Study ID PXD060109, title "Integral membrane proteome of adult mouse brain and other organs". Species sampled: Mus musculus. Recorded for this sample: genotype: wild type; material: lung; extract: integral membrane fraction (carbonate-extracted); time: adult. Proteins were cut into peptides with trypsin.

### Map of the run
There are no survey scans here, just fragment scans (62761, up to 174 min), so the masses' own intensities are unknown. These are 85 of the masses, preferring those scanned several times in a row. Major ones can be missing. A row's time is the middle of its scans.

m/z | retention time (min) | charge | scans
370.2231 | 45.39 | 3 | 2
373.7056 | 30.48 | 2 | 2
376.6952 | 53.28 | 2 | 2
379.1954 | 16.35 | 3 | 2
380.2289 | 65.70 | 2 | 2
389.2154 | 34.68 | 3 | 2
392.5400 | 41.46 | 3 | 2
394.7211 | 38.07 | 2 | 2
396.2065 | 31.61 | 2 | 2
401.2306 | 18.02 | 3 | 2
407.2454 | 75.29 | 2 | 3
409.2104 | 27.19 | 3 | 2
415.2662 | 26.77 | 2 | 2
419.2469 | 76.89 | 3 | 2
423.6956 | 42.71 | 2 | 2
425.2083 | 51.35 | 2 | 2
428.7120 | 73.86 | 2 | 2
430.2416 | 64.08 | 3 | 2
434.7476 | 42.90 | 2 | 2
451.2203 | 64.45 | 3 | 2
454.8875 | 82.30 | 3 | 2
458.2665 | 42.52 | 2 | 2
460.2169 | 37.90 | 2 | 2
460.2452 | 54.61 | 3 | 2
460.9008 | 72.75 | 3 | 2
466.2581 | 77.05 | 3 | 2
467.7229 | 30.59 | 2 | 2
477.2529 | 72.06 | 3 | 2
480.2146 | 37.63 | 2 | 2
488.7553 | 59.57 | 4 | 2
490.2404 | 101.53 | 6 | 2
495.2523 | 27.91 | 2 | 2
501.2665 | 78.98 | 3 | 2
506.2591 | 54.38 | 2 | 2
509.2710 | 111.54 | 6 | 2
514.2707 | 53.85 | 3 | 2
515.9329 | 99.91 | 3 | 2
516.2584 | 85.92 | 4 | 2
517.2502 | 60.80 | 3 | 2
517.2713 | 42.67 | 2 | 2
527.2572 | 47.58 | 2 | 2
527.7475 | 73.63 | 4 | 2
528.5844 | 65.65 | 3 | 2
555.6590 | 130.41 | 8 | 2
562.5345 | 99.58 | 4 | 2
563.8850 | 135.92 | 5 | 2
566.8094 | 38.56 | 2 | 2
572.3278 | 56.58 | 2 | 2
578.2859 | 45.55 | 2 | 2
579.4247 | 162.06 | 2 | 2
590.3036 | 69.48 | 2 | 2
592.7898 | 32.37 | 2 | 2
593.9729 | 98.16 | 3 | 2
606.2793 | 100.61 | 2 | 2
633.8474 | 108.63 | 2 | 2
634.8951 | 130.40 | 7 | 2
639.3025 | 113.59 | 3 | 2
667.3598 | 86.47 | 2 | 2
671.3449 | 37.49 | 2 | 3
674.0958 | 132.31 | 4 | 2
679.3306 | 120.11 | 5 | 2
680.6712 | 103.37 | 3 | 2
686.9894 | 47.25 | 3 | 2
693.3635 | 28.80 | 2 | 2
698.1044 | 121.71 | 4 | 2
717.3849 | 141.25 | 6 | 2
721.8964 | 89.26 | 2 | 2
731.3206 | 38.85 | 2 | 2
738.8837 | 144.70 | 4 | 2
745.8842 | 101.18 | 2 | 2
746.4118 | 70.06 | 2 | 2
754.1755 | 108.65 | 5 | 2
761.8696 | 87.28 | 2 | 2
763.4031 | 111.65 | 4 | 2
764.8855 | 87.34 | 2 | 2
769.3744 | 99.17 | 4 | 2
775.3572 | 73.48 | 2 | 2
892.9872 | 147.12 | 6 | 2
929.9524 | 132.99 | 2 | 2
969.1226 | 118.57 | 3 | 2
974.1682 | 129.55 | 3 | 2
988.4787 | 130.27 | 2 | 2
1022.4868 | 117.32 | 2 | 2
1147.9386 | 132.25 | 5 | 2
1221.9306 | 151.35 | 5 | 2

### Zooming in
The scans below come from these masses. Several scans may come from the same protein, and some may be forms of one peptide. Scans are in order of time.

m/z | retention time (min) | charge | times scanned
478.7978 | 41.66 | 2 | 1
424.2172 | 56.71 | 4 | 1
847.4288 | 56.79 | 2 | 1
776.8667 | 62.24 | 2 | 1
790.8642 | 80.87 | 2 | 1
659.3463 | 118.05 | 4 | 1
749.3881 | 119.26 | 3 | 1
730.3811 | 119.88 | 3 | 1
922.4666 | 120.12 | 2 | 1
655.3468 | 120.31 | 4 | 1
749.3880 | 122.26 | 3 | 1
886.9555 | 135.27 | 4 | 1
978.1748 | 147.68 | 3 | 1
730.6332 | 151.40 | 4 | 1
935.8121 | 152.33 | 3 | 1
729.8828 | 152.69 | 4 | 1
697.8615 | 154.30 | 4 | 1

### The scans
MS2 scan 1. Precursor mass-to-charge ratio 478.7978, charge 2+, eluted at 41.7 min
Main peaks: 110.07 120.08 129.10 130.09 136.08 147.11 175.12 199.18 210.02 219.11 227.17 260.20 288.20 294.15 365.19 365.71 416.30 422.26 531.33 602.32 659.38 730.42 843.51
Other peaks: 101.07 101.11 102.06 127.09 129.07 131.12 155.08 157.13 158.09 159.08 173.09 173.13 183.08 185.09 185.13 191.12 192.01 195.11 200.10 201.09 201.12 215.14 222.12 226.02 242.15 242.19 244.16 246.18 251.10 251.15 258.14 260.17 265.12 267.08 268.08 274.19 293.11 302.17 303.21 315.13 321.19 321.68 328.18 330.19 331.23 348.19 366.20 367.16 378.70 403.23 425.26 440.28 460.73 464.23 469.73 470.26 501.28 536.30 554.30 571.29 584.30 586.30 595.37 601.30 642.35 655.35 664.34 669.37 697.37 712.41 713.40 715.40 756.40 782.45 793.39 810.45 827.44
Fragment annotation: 101.07 is imm. Q, 101.11 is imm. K, 129.10 is y_1-H2O, 130.09 is y_1-NH3, 147.11 is y_1, 157.13 is int(LA-CO), 185.13 is int(LA), 199.18 is a_2, 200.10 is int(AQ), 227.17 is b_2, 303.21 is y_2, 315.13 is int(AQD), 321.19 is y_5-H2O 2+, 321.68 is y_5-NH3 2+, 330.19 is y_5 2+, 365.71 is y_6 2+, 416.30 is y_3, 422.26 is y_7 2+, 531.33 is y_4, 642.35 is y_5-NH3, 659.38 is y_5, 712.41 is y_6-H2O, 730.42 is y_6, 843.51 is y_7
Candidate sequences:
  LLAQDIRK - 0.99
Source protein: Epoxide hydrolase 1 (Ephx1, Q9D379)

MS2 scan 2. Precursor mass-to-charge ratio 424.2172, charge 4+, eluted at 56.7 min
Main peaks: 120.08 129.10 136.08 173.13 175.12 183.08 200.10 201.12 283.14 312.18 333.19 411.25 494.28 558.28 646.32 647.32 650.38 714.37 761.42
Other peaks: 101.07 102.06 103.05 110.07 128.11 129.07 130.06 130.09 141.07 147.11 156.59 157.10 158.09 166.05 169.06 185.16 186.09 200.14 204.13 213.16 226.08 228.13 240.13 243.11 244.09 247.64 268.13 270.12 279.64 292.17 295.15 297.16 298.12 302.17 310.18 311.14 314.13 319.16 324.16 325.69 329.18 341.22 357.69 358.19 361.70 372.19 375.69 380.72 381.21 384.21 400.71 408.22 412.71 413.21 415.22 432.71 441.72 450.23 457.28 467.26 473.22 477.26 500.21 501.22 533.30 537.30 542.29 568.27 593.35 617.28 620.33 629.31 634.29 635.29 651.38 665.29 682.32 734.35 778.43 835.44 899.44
Fragment annotation: 101.07 is imm. Q, 102.06 is imm. E, 110.07 is imm. H, 120.08 is imm. F, 136.08 is imm. Y, 156.59 is y_2 2+, 158.09 is y_1-NH3, 175.12 is y_1, 243.11 is int(GQG), 247.64 is y_4-CH4SO 2+, 279.64 is y_4 2+, 283.14 is a_2, 295.15 is y_2-NH3, 311.14 is b_2, 312.18 is y_2, 325.69 is y_6-CH4SO 2+, 329.18 is y_5 2+, 357.69 is y_6 2+, 372.19 is int(KEN), 408.22 is p-CH4SO 4+, 411.25 is y_3, 413.21 is y_7-NH3 2+, 441.72 is y_8-NH3 2+, 450.23 is y_8 2+, 494.28 is y_4-CH4SO, 558.28 is y_4, 568.27 is b_4, 593.35 is y_5-CH4SO, 665.29 is b_5-NH3, 682.32 is b_5, 714.37 is y_6, 778.43 is y_7-CH4SO
Candidate sequences:
  FYKENLGQGVM[+15.9949]VHR - 0.99
Source protein: Epoxide hydrolase 1 (Ephx1, Q9D379)

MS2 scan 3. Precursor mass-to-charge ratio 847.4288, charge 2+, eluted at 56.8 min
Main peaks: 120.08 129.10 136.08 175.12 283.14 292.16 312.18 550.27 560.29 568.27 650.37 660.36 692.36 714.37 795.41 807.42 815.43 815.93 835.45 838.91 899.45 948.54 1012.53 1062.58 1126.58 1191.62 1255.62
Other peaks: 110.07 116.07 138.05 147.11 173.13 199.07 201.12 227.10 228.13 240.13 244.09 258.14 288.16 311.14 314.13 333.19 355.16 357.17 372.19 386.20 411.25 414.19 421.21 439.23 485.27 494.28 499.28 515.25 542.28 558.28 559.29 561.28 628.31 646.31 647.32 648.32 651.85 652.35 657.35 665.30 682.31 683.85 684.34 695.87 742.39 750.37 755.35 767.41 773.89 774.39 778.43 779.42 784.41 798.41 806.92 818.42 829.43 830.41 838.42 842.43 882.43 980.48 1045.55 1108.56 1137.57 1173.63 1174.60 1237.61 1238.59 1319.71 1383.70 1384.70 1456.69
Same neutral mass as scan 2, at another charge and at about the same time. The peaks in common include that scan's b_2, b_4, b_5, y_1, y_2, y_3, y_4 and y_6.
Fragment annotation: 110.07 is imm. H, 120.08 is imm. F, 136.08 is imm. Y, 175.12 is y_1, 283.14 is a_2, 311.14 is b_2, 312.18 is y_2, 357.17 is int(ENL), 372.19 is int(KEN), 411.25 is y_3, 439.23 is b_3, 485.27 is int(KENL), 494.28 is y_4-CH4SO, 550.27 is b_4-H2O, 558.28 is y_4, 568.27 is b_4, 628.31 is y_11 2+, 650.37 is y_6-CH4SO, 657.35 is y_5, 660.36 is y_12-CH4SO 2+, 682.31 is b_5, 683.85 is y_12-NH3 2+, 692.36 is y_12 2+, 714.37 is y_6, 767.41 is a_6, 773.89 is y_13 2+, 774.39 is y_13 2+ isotope, 778.43 is y_7-CH4SO, 795.41 is b_6, 815.43 is p-CH4SO 2+, 815.93 is p-CH4SO 2+ isotope, 835.45 is y_8-CH4SO, 838.42 is p-H2O 2+, 838.91 is p-NH3 2+, 842.43 is y_7, 882.43 is y_8-NH3, 899.45 is y_8, 948.54 is y_9-CH4SO, 980.48 is b_8, 1012.53 is y_9, 1062.58 is y_10-CH4SO, 1126.58 is y_10, 1191.62 is y_11-CH4SO, 1237.61 is y_11-H2O, 1238.59 is y_11-NH3, 1255.62 is y_11, 1319.71 is y_12-CH4SO
Candidate sequences:
  FYKENLGQGVM[+15.9949]VHR - 0.99
Source protein: Epoxide hydrolase 1 (Ephx1, Q9D379)

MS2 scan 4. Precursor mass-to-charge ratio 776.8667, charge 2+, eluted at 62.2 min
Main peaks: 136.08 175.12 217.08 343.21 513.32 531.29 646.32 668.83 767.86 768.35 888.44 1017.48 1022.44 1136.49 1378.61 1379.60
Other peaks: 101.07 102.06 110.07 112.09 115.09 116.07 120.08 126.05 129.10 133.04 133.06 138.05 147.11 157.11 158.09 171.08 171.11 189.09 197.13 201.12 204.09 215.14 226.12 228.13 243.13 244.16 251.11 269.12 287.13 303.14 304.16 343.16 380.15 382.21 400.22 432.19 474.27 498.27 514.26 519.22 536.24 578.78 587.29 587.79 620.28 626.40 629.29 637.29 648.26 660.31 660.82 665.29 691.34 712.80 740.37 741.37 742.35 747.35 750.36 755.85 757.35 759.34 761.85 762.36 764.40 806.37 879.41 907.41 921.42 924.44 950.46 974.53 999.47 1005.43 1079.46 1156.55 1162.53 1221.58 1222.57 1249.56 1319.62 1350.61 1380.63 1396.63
Fragment annotation: 102.06 is imm. E, 112.09 is imm. R-NH3, 136.08 is imm. Y, 157.11 is y_1-H2O, 158.09 is y_1-NH3, 171.11 is int(GL), 175.12 is y_1, 189.09 is a_2, 215.14 is int(EL-CO), 217.08 is b_2, 228.13 is int(GGL), 243.13 is int(EL), 287.13 is y_2-NH3, 304.16 is y_2, 343.16 is int(DGGL), 380.15 is b_3, 400.22 is y_3-NH3, 474.27 is y_4, 514.26 is y_5-NH3, 519.22 is b_4-NH3, 531.29 is y_5, 536.24 is b_4, 578.78 is y_10-NH3 2+, 587.29 is y_10 2+, 587.79 is y_10 2+ isotope, 629.29 is y_6-NH3, 637.29 is a_5, 646.32 is y_6, 648.26 is b_5-NH3, 660.31 is y_11-NH3 2+, 660.82 is y_11-NH3 2+ isotope, 665.29 is b_5, 668.83 is y_11 2+, 757.35 is y_7-H2O, 767.86 is p-H2O 2+, 768.35 is p-NH3 2+, 888.44 is y_8, 907.41 is b_7, 999.47 is y_9-H2O, 1017.48 is y_9, 1022.44 is b_8, 1079.46 is b_9, 1136.49 is b_10, 1156.55 is y_10-NH3, 1221.58 is a_11, 1249.56 is b_11, 1319.62 is y_11-NH3, 1350.61 is a_12, 1378.61 is b_12, 1379.60 is b_12 isotope
Candidate sequences:
  SEYRELEDGGLER - 0.99
Source protein: Epoxide hydrolase 1 (Ephx1, Q9D379)

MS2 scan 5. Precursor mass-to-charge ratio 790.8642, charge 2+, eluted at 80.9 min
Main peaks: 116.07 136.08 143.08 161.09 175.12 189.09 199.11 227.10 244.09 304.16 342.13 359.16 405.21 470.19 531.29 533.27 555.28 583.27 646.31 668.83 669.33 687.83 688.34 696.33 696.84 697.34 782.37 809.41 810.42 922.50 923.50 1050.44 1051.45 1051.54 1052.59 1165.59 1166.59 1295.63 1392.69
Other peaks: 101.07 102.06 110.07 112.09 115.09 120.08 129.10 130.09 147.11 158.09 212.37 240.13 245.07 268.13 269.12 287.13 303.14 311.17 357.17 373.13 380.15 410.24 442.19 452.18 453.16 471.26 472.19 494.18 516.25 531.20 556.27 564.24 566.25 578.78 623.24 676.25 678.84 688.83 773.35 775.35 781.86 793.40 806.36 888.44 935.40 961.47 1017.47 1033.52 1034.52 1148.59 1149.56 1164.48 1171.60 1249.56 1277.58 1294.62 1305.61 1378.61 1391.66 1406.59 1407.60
Fragment annotation: 102.06 is imm. E, 112.09 is imm. R-NH3, 136.08 is imm. Y, 158.09 is y_1-NH3, 175.12 is y_1, 245.07 is b_2, 287.13 is y_2-NH3, 304.16 is y_2, 380.15 is a_3, 531.29 is y_5, 564.24 is b_4, 578.78 is y_10-NH3 2+, 646.31 is y_6, 668.83 is y_11 2+, 676.25 is b_5-NH3, 775.35 is y_7, 781.86 is p-H2O 2+, 782.37 is p-H2O 2+ isotope, 806.36 is b_6, 888.44 is y_8, 935.40 is b_7, 1017.47 is y_9, 1050.44 is b_8, 1164.48 is b_10, 1378.61 is a_12, 1406.59 is b_12, 1407.60 is b_12 isotope
Candidate sequences:
  [+27.9949]-SEYRELEDGGLER - 0.50
  S[+27.9949]EYRELEDGGLER - 0.25
  none of these - 0.25
Source protein: Epoxide hydrolase 1 (Ephx1, Q9D379), if the peptide is right

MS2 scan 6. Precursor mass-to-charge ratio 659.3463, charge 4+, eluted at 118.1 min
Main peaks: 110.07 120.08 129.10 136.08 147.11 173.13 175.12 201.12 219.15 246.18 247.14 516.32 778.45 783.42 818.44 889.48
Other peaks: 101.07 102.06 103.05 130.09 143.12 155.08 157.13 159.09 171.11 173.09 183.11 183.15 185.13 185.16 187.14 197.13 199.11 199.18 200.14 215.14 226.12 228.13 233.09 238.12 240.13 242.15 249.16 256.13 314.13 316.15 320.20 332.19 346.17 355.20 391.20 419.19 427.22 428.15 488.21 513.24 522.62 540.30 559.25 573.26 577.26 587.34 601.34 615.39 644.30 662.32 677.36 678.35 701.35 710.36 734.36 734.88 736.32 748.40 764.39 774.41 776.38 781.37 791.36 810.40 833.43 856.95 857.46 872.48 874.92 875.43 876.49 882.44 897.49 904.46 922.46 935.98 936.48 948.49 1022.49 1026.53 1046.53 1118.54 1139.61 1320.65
Fragment annotation: 102.06 is imm. E, 110.07 is imm. H, 120.08 is imm. F, 129.10 is y_1-H2O, 130.09 is y_1-NH3, 136.08 is imm. Y, 147.11 is y_1, 159.09 is imm. W, 171.11 is int(PT-CO), 197.13 is int(VP), 199.11 is int(PT), 219.15 is a_2, 238.12 is int(PTG-H2O), 246.18 is y_2, 247.14 is b_2, 256.13 is int(PTG), 314.13 is int(PSE), 355.20 is int(PEK), 419.19 is int(PTGY), 427.22 is int(PSEI), 522.62 is y_13 3+, 540.30 is int(PSEIL), 577.26 is int(PTGYSA), 601.34 is b_6, 677.36 is int(PSEILH), 734.88 is y_12 2+, 764.39 is b_7, 774.41 is y_13-H2O 2+, 783.42 is y_13 2+, 818.44 is y_6, 833.43 is b_8-H2O, 856.95 is y_14 2+, 857.46 is y_14 2+ isotope, 889.48 is y_7, 904.46 is b_9-H2O, 922.46 is b_9, 935.98 is y_16 2+, 936.48 is y_16 2+ isotope, 948.49 is b_18-H2O 2+, 1026.53 is y_8, 1139.61 is y_9
Candidate sequences:
  VFVPTGYSAFPSEILHAPEKW[+31.9898]VK - 0.85
  none of these - 0.15
Source protein: Epoxide hydrolase 1 (Ephx1, Q9D379)

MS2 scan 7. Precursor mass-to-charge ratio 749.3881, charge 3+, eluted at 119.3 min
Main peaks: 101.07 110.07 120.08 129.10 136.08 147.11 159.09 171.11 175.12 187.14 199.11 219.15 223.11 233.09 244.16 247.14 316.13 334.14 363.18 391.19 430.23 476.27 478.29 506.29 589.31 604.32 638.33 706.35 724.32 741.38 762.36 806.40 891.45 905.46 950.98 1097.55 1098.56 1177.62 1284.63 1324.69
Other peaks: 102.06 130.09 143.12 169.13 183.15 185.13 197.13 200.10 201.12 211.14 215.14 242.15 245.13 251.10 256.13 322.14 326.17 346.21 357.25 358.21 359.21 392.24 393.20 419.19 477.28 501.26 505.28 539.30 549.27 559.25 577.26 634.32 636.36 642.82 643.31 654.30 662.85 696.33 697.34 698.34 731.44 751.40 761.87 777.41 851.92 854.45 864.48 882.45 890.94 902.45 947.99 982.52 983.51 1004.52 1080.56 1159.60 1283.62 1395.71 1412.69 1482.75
Relative to scan 6, the neutral mass is about 388.21 Da lighter. Shared peaks include that scan's b_2 and y_1. Moved by the same mass, divided by the ion's charge: that scan's y_6 to 430.23 (y_3 here), y_7 to 501.26 (y_4 here), y_8 to 638.33 (y_5 here), y_9 to 751.40 (y_6 here), y_13 2+ to 589.31 (y_10 2+ here).
Fragment annotation: 102.06 is imm. E, 110.07 is imm. H, 120.08 is imm. F, 129.10 is y_1-H2O, 130.09 is y_1-NH3, 136.08 is imm. Y, 147.11 is y_1, 169.13 is int(VP-CO), 171.11 is int(PT-CO), 197.13 is int(VP), 199.11 is int(PT), 219.15 is a_2, 223.11 is int(YS-CO), 233.09 is int(YS-H2O), 245.13 is int(FP), 247.14 is b_2, 251.10 is int(YS), 256.13 is int(PTG), 322.14 is int(TGY), 346.21 is b_3, 419.19 is int(PTGY), 430.23 is y_3, 501.26 is y_4, 577.26 is int(PTGYSA), 589.31 is y_10 2+, 634.32 is y_17 3+, 638.33 is y_5, 662.85 is y_11 2+, 751.40 is y_6, 851.92 is y_15 2+, 864.48 is y_7, 902.45 is y_16 2+, 950.98 is y_17 2+, 1080.56 is y_9, 1159.60 is y_10-H2O, 1177.62 is y_10, 1324.69 is y_11, 1395.71 is y_12, 1482.75 is y_13
Candidate sequences:
  VFVPTGYSAFPSEILHAPE[+57.0215]K - 0.70
  none of these - 0.30
Source protein: Epoxide hydrolase 1 (Ephx1, Q9D379), if the peptide is right

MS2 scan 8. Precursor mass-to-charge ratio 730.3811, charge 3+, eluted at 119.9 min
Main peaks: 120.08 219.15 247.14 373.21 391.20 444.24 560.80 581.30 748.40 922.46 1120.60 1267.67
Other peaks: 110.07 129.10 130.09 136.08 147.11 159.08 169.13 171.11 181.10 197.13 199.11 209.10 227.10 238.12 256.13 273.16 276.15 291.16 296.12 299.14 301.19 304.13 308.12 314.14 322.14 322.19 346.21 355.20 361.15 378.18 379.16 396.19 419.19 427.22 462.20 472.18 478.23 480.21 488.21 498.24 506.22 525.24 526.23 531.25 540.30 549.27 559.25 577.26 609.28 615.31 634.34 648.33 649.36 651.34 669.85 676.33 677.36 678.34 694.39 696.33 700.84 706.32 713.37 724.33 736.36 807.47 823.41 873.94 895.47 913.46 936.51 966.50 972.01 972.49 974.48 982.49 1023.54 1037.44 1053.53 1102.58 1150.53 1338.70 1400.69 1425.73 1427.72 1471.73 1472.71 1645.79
Relative to scan 6, the neutral mass is about 445.23 Da lighter. Recurring here: that scan's b_2, b_9 and y_1. Shifted by that mass, divided by the ion's charge: that scan's y_6 to 373.21 (y_3 here), y_7 to 444.24 (y_4 here), y_8 to 581.30 (y_5 here), y_9 to 694.39 (y_6 here), y_13 2+ to 560.80 (y_10 2+ here).
Fragment annotation: 110.07 is imm. H, 120.08 is imm. F, 129.10 is y_1-H2O, 130.09 is y_1-NH3, 136.08 is imm. Y, 147.11 is y_1, 159.08 is int(TG), 169.13 is int(VP-CO), 171.11 is int(PT-CO), 181.10 is int(PT-H2O), 197.13 is int(VP), 199.11 is int(PT), 209.10 is int(HA), 219.15 is a_2, 227.10 is int(PE), 238.12 is int(PTG-H2O), 247.14 is b_2, 256.13 is int(PTG), 276.15 is y_2, 291.16 is y_5 2+, 296.12 is int(PSE-H2O), 304.13 is int(TGY-H2O), 308.12 is int(GYS), 314.14 is int(PSE), 322.14 is int(TGY), 322.19 is int(LHA), 346.21 is b_3, 355.20 is y_3-H2O, 373.21 is y_3, 379.16 is int(GYSA), 419.19 is int(PTGY), 427.22 is y_4-NH3, 444.24 is y_4, 506.22 is int(PTGYS), 540.30 is int(PSEIL), 560.80 is y_10 2+, 577.26 is int(PTGYSA), 581.30 is y_5, 615.31 is y_17 3+, 634.34 is y_11 2+, 648.33 is y_18 3+, 669.85 is y_12 2+, 677.36 is y_6-NH3, 694.39 is y_6, 713.37 is y_13 2+, 807.47 is y_7, 823.41 is y_15 2+, 873.94 is y_16 2+, 913.46 is y_17-H2O 2+, 922.46 is b_9, 936.51 is y_8, 972.01 is y_18 2+, 1023.54 is y_9, 1102.58 is y_10-H2O, 1120.60 is y_10, 1267.67 is y_11, 1338.70 is y_12, 1425.73 is y_13
Candidate sequences:
  VFVPTGYSAFPSEILHAPEK - 0.99
Source protein: Epoxide hydrolase 1 (Ephx1, Q9D379)

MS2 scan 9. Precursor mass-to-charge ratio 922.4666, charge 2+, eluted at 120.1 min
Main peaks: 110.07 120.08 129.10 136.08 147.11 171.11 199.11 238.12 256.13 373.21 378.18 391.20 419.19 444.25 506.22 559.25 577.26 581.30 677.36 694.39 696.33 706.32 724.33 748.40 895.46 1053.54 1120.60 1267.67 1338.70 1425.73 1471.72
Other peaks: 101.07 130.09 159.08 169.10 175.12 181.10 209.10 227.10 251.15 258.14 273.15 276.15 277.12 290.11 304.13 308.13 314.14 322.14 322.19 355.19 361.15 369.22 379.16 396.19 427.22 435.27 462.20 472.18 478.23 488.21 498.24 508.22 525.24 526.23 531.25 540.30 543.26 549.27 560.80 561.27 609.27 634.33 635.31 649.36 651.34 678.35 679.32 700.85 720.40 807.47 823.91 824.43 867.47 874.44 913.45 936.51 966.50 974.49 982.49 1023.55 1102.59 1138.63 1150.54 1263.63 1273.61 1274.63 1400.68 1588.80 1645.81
Compared with scan 8, this peptide measures about 345.20 Da lighter. Recurring here: that scan's y_8, y_9, y_10, y_10 2+, y_11, y_11 2+, y_12 and y_13. Shifted by that mass: scan 8's b_9 to 577.26 (b_6 here).
Fragment annotation: 110.07 is imm. H, 120.08 is imm. F, 129.10 is y_1-H2O, 130.09 is y_1-NH3, 136.08 is imm. Y, 147.11 is y_1, 159.08 is int(TG), 169.10 is int(AP), 171.11 is a_2, 181.10 is b_2-H2O, 199.11 is b_2, 209.10 is int(HA), 227.10 is int(PE), 238.12 is b_3-H2O, 251.15 is int(LH), 256.13 is b_3, 258.14 is y_2-H2O, 276.15 is y_2, 290.11 is int(GYS-H2O), 304.13 is int(TGY-H2O), 308.13 is int(GYS), 314.14 is int(PSE), 322.14 is int(TGY), 322.19 is int(LHA), 355.19 is y_3-H2O, 373.21 is y_3, 379.16 is int(GYSA), 391.20 is a_4, 419.19 is b_4, 427.22 is y_4-NH3, 435.27 is int(ILHA), 444.25 is y_4, 478.23 is a_5, 488.21 is b_5-H2O, 506.22 is b_5, 540.30 is int(PSEIL), 549.27 is a_6, 559.25 is b_6-H2O, 560.80 is y_10 2+, 577.26 is b_6, 581.30 is y_5, 634.33 is y_11 2+, 677.36 is y_6-NH3, 694.39 is y_6, 696.33 is a_7, 700.85 is b_13 2+, 706.32 is b_7-H2O, 724.33 is b_7, 807.47 is y_7, 936.51 is y_8, 1023.55 is y_9, 1102.59 is y_10-H2O, 1120.60 is y_10, 1150.54 is b_11, 1263.63 is b_12, 1267.67 is y_11, 1338.70 is y_12, 1400.68 is b_13, 1425.73 is y_13, 1471.72 is b_14, 1588.80 is y_14, 1645.81 is y_15
Candidate sequences:
  PTGYSAFPSEILHAPEK - 0.99
Source protein: Epoxide hydrolase 1 (Ephx1, Q9D379)

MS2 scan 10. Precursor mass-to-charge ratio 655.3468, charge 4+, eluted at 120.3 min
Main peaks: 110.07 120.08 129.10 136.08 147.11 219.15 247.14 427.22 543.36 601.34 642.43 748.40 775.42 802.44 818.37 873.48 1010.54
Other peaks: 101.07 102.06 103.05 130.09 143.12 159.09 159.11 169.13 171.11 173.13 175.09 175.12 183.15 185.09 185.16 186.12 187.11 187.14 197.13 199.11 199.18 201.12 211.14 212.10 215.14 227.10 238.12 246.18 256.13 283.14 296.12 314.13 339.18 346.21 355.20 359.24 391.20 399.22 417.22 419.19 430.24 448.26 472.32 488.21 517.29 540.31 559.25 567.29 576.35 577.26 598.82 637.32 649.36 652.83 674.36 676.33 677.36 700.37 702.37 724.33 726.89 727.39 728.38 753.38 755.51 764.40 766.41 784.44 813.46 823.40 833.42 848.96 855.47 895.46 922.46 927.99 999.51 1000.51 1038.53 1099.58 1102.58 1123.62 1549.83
Relative to scan 6, the neutral mass is about 16.00 Da lighter. Shared peaks include that scan's b_2, b_7, b_9, y_1 and y_2. Shifted by that mass, divided by the ion's charge: that scan's y_6 to 802.44, y_7 to 873.48, y_8 to 1010.54, y_9 to 1123.62, y_12 2+ to 726.89.
Fragment annotation: 102.06 is imm. E, 110.07 is imm. H, 120.08 is imm. F, 129.10 is y_1-H2O, 130.09 is y_1-NH3, 136.08 is imm. Y, 147.11 is y_1, 159.09 is imm. W, 169.13 is int(VP-CO), 171.11 is int(PT-CO), 185.09 is int(PS), 197.13 is int(VP), 199.11 is int(PT), 219.15 is a_2, 227.10 is int(PE), 238.12 is int(PTG-H2O), 246.18 is y_2, 247.14 is b_2, 256.13 is int(PTG), 296.12 is int(PSE-H2O), 314.13 is int(PSE), 346.21 is b_3, 355.20 is int(PEK), 419.19 is int(PTGY), 427.22 is int(PSEI), 430.24 is y_3-H2O, 448.26 is y_3, 517.29 is y_13 3+, 540.31 is int(PSEIL), 576.35 is y_4, 577.26 is int(PTGYSA), 677.36 is int(PSEILH), 726.89 is y_12 2+, 727.39 is y_12 2+ isotope, 764.40 is b_7, 766.41 is y_13-H2O 2+, 775.42 is y_13 2+, 784.44 is y_6-H2O, 802.44 is y_6, 833.42 is b_8-H2O, 848.96 is y_14 2+, 855.47 is y_7-H2O, 873.48 is y_7, 922.46 is b_9, 927.99 is y_16 2+, 1000.51 is y_17-H2O 2+, 1010.54 is y_8, 1123.62 is y_9, 1549.83 is y_13
Candidate sequences:
  VFVPTGYSAFPSEILHAPEKW[+15.9949]VK - 0.90
Source protein: Epoxide hydrolase 1 (Ephx1, Q9D379)

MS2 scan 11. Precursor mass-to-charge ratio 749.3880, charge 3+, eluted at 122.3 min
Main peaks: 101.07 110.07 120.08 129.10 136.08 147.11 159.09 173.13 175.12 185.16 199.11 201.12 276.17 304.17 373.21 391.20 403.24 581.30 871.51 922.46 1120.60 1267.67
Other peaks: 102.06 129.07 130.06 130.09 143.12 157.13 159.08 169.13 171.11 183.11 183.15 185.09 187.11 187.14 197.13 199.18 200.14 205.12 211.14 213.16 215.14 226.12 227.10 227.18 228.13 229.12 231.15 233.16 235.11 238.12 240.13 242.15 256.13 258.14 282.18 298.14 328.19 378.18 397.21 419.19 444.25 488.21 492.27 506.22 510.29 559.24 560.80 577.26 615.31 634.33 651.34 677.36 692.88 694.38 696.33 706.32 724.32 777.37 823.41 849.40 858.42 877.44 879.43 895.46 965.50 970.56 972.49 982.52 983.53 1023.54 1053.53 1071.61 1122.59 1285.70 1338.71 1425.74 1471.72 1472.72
Compared with scan 8, this peptide measures about 57.02 Da heavier. Shared peaks include that scan's y_10, y_10 2+, y_11, y_11 2+, y_12, y_13, y_15 2+ and y_17 3+. Shifted by that mass: that scan's b_2 to 304.17, b_3 to 403.24.
Fragment annotation: 102.06 is imm. E, 110.07 is imm. H, 120.08 is imm. F, 129.10 is a_1, 130.09 is y_1-NH3, 136.08 is imm. Y, 147.11 is y_1, 159.08 is int(TG), 169.13 is int(VP-CO), 171.11 is int(PT-CO), 185.09 is int(PS), 187.11 is y_3 2+, 197.13 is int(VP), 199.11 is int(PT), 199.18 is int(IL-CO), 227.10 is int(PE), 227.18 is int(IL), 238.12 is int(PTG-H2O), 256.13 is int(PTG), 258.14 is y_2-H2O, 276.17 is a_2, 298.14 is int(APE), 304.17 is b_2, 373.21 is y_3, 403.24 is b_3, 419.19 is int(PTGY), 444.25 is y_4, 506.22 is int(PTGYS), 560.80 is y_10 2+, 577.26 is int(PTGYSA), 581.30 is y_5, 615.31 is y_17 3+, 634.33 is y_11 2+, 677.36 is y_6-NH3, 694.38 is y_6, 823.41 is y_15 2+, 922.46 is y_17 2+, 1023.54 is y_9, 1120.60 is y_10, 1267.67 is y_11, 1338.71 is y_12, 1425.74 is y_13
Candidate sequences:
  [+57.0215]-VFVPTGYSAFPSEILHAPEK - 0.70
  none of these - 0.30
Source protein: Epoxide hydrolase 1 (Ephx1, Q9D379), if the peptide is right

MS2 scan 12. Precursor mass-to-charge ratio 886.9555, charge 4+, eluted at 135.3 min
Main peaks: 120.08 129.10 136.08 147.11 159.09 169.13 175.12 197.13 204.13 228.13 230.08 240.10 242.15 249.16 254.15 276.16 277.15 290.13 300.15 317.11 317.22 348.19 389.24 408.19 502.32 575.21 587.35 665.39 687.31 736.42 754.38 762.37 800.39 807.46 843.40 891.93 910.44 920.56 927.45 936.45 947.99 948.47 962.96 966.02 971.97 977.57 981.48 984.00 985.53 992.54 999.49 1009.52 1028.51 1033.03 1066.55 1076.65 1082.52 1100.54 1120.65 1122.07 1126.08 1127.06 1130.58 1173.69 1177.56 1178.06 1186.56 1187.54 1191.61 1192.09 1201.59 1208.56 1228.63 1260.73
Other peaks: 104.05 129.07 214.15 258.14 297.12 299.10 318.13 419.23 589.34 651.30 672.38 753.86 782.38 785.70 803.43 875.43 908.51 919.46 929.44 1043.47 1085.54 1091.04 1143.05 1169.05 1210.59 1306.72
Fragment annotation: -
Candidate sequences: unknown

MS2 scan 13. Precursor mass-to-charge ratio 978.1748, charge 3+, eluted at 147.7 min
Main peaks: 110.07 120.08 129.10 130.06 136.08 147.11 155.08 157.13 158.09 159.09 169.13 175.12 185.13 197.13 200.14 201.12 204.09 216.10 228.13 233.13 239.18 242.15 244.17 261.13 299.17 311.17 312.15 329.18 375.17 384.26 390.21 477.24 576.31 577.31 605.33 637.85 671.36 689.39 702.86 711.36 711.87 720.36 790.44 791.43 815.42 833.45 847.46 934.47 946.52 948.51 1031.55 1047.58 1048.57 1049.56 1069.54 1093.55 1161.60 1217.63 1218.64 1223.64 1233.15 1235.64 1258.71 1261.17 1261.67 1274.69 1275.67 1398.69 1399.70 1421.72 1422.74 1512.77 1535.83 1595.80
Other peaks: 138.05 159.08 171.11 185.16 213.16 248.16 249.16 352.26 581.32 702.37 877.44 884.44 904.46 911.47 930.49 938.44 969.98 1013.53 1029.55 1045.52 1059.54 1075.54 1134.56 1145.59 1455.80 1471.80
Fragment annotation: 120.08 is imm. F, 136.08 is imm. Y, 158.09 is y_1-NH3, 159.08 is int(TG), 159.09 is imm. W, 175.12 is y_1, 185.16 is int(IV-CO), 200.14 is int(NI-CO), 201.12 is int(SL), 213.16 is int(IV), 216.10 is int(TN), 228.13 is int(NI), 233.13 is int(IM[+15.9949]-CO), 261.13 is int(IM[+15.9949]), 311.17 is int(LTN-H2O), 329.18 is int(LTN), 375.17 is int(NIM[+15.9949]), 390.21 is y_3, 477.24 is y_4, 576.31 is y_5, 581.32 is b_10 2+, 605.33 is b_5, 637.85 is b_11 2+, 689.39 is y_6, 702.37 is b_12-H2O 2+, 702.86 is b_12-NH3 2+, 711.36 is b_12 2+, 711.87 is b_12 2+ isotope, 720.36 is b_6, 790.44 is y_7, 815.42 is b_7-H2O, 833.45 is b_7, 847.46 is y_8, 877.44 is y_15-H2O 2+, 930.49 is y_9-H2O, 934.47 is y_16-H2O 2+, 946.52 is b_8, 948.51 is y_9, 1029.55 is b_9-H2O, 1031.55 is y_10-H2O, 1047.58 is b_9, 1049.56 is y_10, 1161.60 is b_10, 1217.63 is y_11-H2O, 1218.64 is y_11-H2O isotope, 1235.64 is y_11, 1274.69 is b_11, 1398.69 is y_12, 1421.72 is b_12
Candidate sequences:
  KFSLEDLLTNIM[+15.9949]IYWTTGTIVSSQR - 0.99
Source protein: Epoxide hydrolase 1 (Ephx1, Q9D379)

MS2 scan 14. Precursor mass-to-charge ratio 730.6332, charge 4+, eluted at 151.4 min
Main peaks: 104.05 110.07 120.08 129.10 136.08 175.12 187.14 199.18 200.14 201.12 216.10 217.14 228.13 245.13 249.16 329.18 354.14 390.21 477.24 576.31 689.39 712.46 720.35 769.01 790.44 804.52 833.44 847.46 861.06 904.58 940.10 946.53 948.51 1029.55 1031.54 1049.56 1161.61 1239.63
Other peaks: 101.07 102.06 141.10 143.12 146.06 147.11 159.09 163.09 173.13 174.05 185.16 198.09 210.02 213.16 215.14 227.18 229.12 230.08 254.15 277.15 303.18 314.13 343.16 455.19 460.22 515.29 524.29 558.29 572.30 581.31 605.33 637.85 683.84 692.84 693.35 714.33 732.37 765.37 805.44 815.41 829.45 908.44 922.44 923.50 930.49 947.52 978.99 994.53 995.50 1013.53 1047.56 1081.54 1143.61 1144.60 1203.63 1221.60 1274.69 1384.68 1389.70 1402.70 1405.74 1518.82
Fragment annotation: 101.07 is imm. Q, 102.06 is imm. E, 104.05 is imm. M, 120.08 is imm. F, 136.08 is imm. Y, 159.09 is imm. W, 173.13 is int(SL-CO), 175.12 is y_1, 185.16 is int(IV-CO), 187.14 is int(LT-CO), 198.09 is int(TN-H2O), 199.18 is int(LL-CO), 200.14 is int(NI-CO), 201.12 is int(SL), 213.16 is int(IV), 215.14 is int(LT), 216.10 is int(TN), 217.14 is int(IM-CO), 227.18 is int(LL), 228.13 is int(NI), 229.12 is int(DL), 245.13 is int(IM), 249.16 is int(IY-CO), 277.15 is int(IY), 303.18 is y_2, 329.18 is int(LTN), 390.21 is y_3, 460.22 is int(TNIM), 477.24 is y_4, 515.29 is b_9-H2O 2+, 524.29 is b_9 2+, 558.29 is y_5-H2O, 572.30 is b_10-H2O 2+, 576.31 is y_5, 581.31 is b_10 2+, 605.33 is b_5, 637.85 is b_11 2+, 689.39 is y_6, 720.35 is b_6, 790.44 is y_7, 805.44 is a_7, 829.45 is y_8-H2O, 833.44 is b_7, 847.46 is y_8, 930.49 is y_9-H2O, 946.53 is b_8, 948.51 is y_9, 1029.55 is b_9-H2O, 1031.54 is y_10-H2O, 1047.56 is b_9, 1049.56 is y_10, 1143.61 is b_10-H2O, 1144.60 is b_10-NH3, 1161.61 is b_10, 1274.69 is b_11, 1405.74 is b_12, 1518.82 is b_13
Candidate sequences:
  KFSLEDLLTNIMIYWTTGTIVSSQR isolated at M+3 - 0.90
Source protein: Epoxide hydrolase 1 (Ephx1, Q9D379)

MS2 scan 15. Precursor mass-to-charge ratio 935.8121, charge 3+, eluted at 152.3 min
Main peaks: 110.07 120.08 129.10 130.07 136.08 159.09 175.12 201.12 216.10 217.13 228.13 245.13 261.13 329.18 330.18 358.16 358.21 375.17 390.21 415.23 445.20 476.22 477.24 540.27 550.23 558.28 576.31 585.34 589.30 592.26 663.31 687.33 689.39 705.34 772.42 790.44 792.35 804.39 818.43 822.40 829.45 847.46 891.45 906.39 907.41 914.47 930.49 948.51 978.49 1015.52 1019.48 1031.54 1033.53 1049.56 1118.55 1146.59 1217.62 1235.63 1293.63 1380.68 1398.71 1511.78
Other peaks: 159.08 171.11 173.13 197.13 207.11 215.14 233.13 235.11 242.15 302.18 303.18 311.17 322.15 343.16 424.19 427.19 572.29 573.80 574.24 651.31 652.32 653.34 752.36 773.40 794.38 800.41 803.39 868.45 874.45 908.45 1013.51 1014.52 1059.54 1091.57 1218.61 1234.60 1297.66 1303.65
Fragment annotation: 120.08 is imm. F, 136.08 is imm. Y, 159.08 is int(TG), 159.09 is imm. W, 173.13 is int(SL-CO), 175.12 is y_1, 197.13 is int(LT-H2O), 201.12 is int(SL), 207.11 is a_2, 215.14 is int(LT), 216.10 is int(TN), 228.13 is int(NI), 233.13 is int(IM[+15.9949]-CO), 235.11 is b_2, 261.13 is int(IM[+15.9949]), 303.18 is y_2, 311.17 is int(LTN-H2O), 329.18 is int(LTN), 330.18 is b_3-H2O, 358.16 is int(LED), 375.17 is int(NIM[+15.9949]), 390.21 is y_3, 415.23 is y_8-H2O 2+, 424.19 is int(M[+15.9949]IY), 476.22 is int(TNIM[+15.9949]), 477.24 is b_4, 574.24 is b_5-H2O, 576.31 is y_5, 592.26 is b_5, 687.33 is b_6-H2O, 689.39 is y_6, 705.34 is b_6, 790.44 is y_7, 800.41 is b_7-H2O, 818.43 is b_7, 829.45 is y_8-H2O, 847.46 is y_8, 930.49 is y_9-H2O, 948.51 is y_9, 1015.52 is b_9-H2O, 1031.54 is y_10-H2O, 1049.56 is y_10, 1146.59 is b_10, 1217.62 is y_11-H2O, 1218.61 is y_11-NH3, 1235.63 is y_11, 1293.63 is b_11, 1380.68 is y_12-H2O, 1398.71 is y_12, 1511.78 is y_13
Candidate sequences:
  FSLEDLLTNIM[+15.9949]IYWTTGTIVSSQR isolated at M+1 - 0.99
Source protein: Epoxide hydrolase 1 (Ephx1, Q9D379)

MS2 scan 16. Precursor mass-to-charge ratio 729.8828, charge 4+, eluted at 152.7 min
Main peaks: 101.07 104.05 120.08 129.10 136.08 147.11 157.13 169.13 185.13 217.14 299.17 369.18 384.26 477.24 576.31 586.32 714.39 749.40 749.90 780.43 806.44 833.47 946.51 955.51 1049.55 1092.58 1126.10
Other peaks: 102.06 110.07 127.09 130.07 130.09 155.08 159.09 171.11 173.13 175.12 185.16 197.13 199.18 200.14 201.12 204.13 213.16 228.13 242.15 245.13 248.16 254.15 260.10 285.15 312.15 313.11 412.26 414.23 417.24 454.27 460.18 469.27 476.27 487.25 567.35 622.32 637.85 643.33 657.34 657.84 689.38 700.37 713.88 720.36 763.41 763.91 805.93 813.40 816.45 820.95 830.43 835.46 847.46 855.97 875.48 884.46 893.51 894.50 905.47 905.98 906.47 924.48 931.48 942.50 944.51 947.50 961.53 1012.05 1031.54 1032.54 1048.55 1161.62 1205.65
Against scan 13, this peptide measures about 16.00 Da lighter. The peaks in common include scan 13's b_8, b_10, b_11 2+, y_1, y_4, y_5, y_8 and y_10.
Fragment annotation: 101.07 is imm. Q, 102.06 is imm. E, 104.05 is imm. M, 120.08 is imm. F, 136.08 is imm. Y, 159.09 is imm. W, 175.12 is y_1, 477.24 is y_4, 576.31 is y_5, 637.85 is b_11 2+, 720.36 is b_6, 813.40 is y_14-NH3 2+, 830.43 is y_8-NH3, 847.46 is y_8, 931.48 is y_9-NH3, 946.51 is b_8, 1031.54 is y_10-H2O, 1032.54 is y_10-NH3, 1049.55 is y_10, 1161.62 is b_10
Candidate sequences:
  KFSLEDLLTNIMIYWTTGTIVSSQR - 0.90
Source protein: Epoxide hydrolase 1 (Ephx1, Q9D379)

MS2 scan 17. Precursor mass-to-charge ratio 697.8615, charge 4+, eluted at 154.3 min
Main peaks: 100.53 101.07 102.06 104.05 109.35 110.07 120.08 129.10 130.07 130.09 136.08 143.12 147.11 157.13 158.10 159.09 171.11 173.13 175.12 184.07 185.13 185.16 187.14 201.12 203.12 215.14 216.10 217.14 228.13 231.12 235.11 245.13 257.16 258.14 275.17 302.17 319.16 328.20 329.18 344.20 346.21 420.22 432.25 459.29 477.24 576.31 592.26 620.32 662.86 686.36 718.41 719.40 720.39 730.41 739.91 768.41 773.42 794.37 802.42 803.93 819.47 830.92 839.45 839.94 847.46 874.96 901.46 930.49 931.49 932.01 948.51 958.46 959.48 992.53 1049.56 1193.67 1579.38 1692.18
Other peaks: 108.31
Compared with scan 16, this peptide measures about 128.09 Da lighter. Shared peaks include scan 16's y_1, y_5, y_8 and y_10.
Fragment annotation: 101.07 is imm. Q, 102.06 is imm. E, 104.05 is imm. M, 120.08 is imm. F, 136.08 is imm. Y, 159.09 is imm. W, 175.12 is y_1, 235.11 is b_2, 329.18 is int(LTN), 477.24 is b_4, 576.31 is y_5, 592.26 is b_5, 773.42 is y_7-NH3, 847.46 is y_8, 901.46 is b_8-H2O, 930.49 is y_9-H2O, 931.49 is y_9-NH3, 948.51 is y_9, 1049.56 is y_10
Candidate sequences:
  FSLEDLLTNIMIYWTTGTIVSSQR - 0.90
Source protein: Epoxide hydrolase 1 (Ephx1, Q9D379)

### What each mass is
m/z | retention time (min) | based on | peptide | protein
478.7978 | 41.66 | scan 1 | LLAQDIRK | Ephx1
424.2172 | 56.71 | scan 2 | FYKENLGQGVM[+15.9949]VHR | Ephx1
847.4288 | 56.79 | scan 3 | FYKENLGQGVM[+15.9949]VHR | Ephx1
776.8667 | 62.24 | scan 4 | SEYRELEDGGLER | Ephx1
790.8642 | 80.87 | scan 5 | [+27.9949]-SEYRELEDGGLER (only a guess) | Ephx1, if the peptide is right
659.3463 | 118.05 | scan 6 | VFVPTGYSAFPSEILHAPEKW[+31.9898]VK | Ephx1
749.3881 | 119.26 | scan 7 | VFVPTGYSAFPSEILHAPE[+57.0215]K (uncertain) | Ephx1, if the peptide is right
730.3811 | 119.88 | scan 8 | VFVPTGYSAFPSEILHAPEK | Ephx1
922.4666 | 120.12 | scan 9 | PTGYSAFPSEILHAPEK | Ephx1
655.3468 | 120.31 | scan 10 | VFVPTGYSAFPSEILHAPEKW[+15.9949]VK | Ephx1
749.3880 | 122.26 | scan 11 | [+57.0215]-VFVPTGYSAFPSEILHAPEK (uncertain) | Ephx1, if the peptide is right
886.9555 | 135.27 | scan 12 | unlabelled | -
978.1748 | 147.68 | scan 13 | KFSLEDLLTNIM[+15.9949]IYWTTGTIVSSQR | Ephx1
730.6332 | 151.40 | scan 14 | KFSLEDLLTNIMIYWTTGTIVSSQR isolated at M+3 | Ephx1
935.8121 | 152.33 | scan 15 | FSLEDLLTNIM[+15.9949]IYWTTGTIVSSQR isolated at M+1 | Ephx1
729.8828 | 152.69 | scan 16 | KFSLEDLLTNIMIYWTTGTIVSSQR | Ephx1
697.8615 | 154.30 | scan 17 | FSLEDLLTNIMIYWTTGTIVSSQR | Ephx1

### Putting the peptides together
- Scans 1, 2, 3, 4, 6, 8, 9, 10, 13, 14, 15, 16 and 17: 8 peptides of Epoxide hydrolase 1 (Ephx1, Q9D379). These scans cover residues 335-386, 392-414 and 440-447 of its 455 residues. Scans 5, 7 and 11 may belong here too.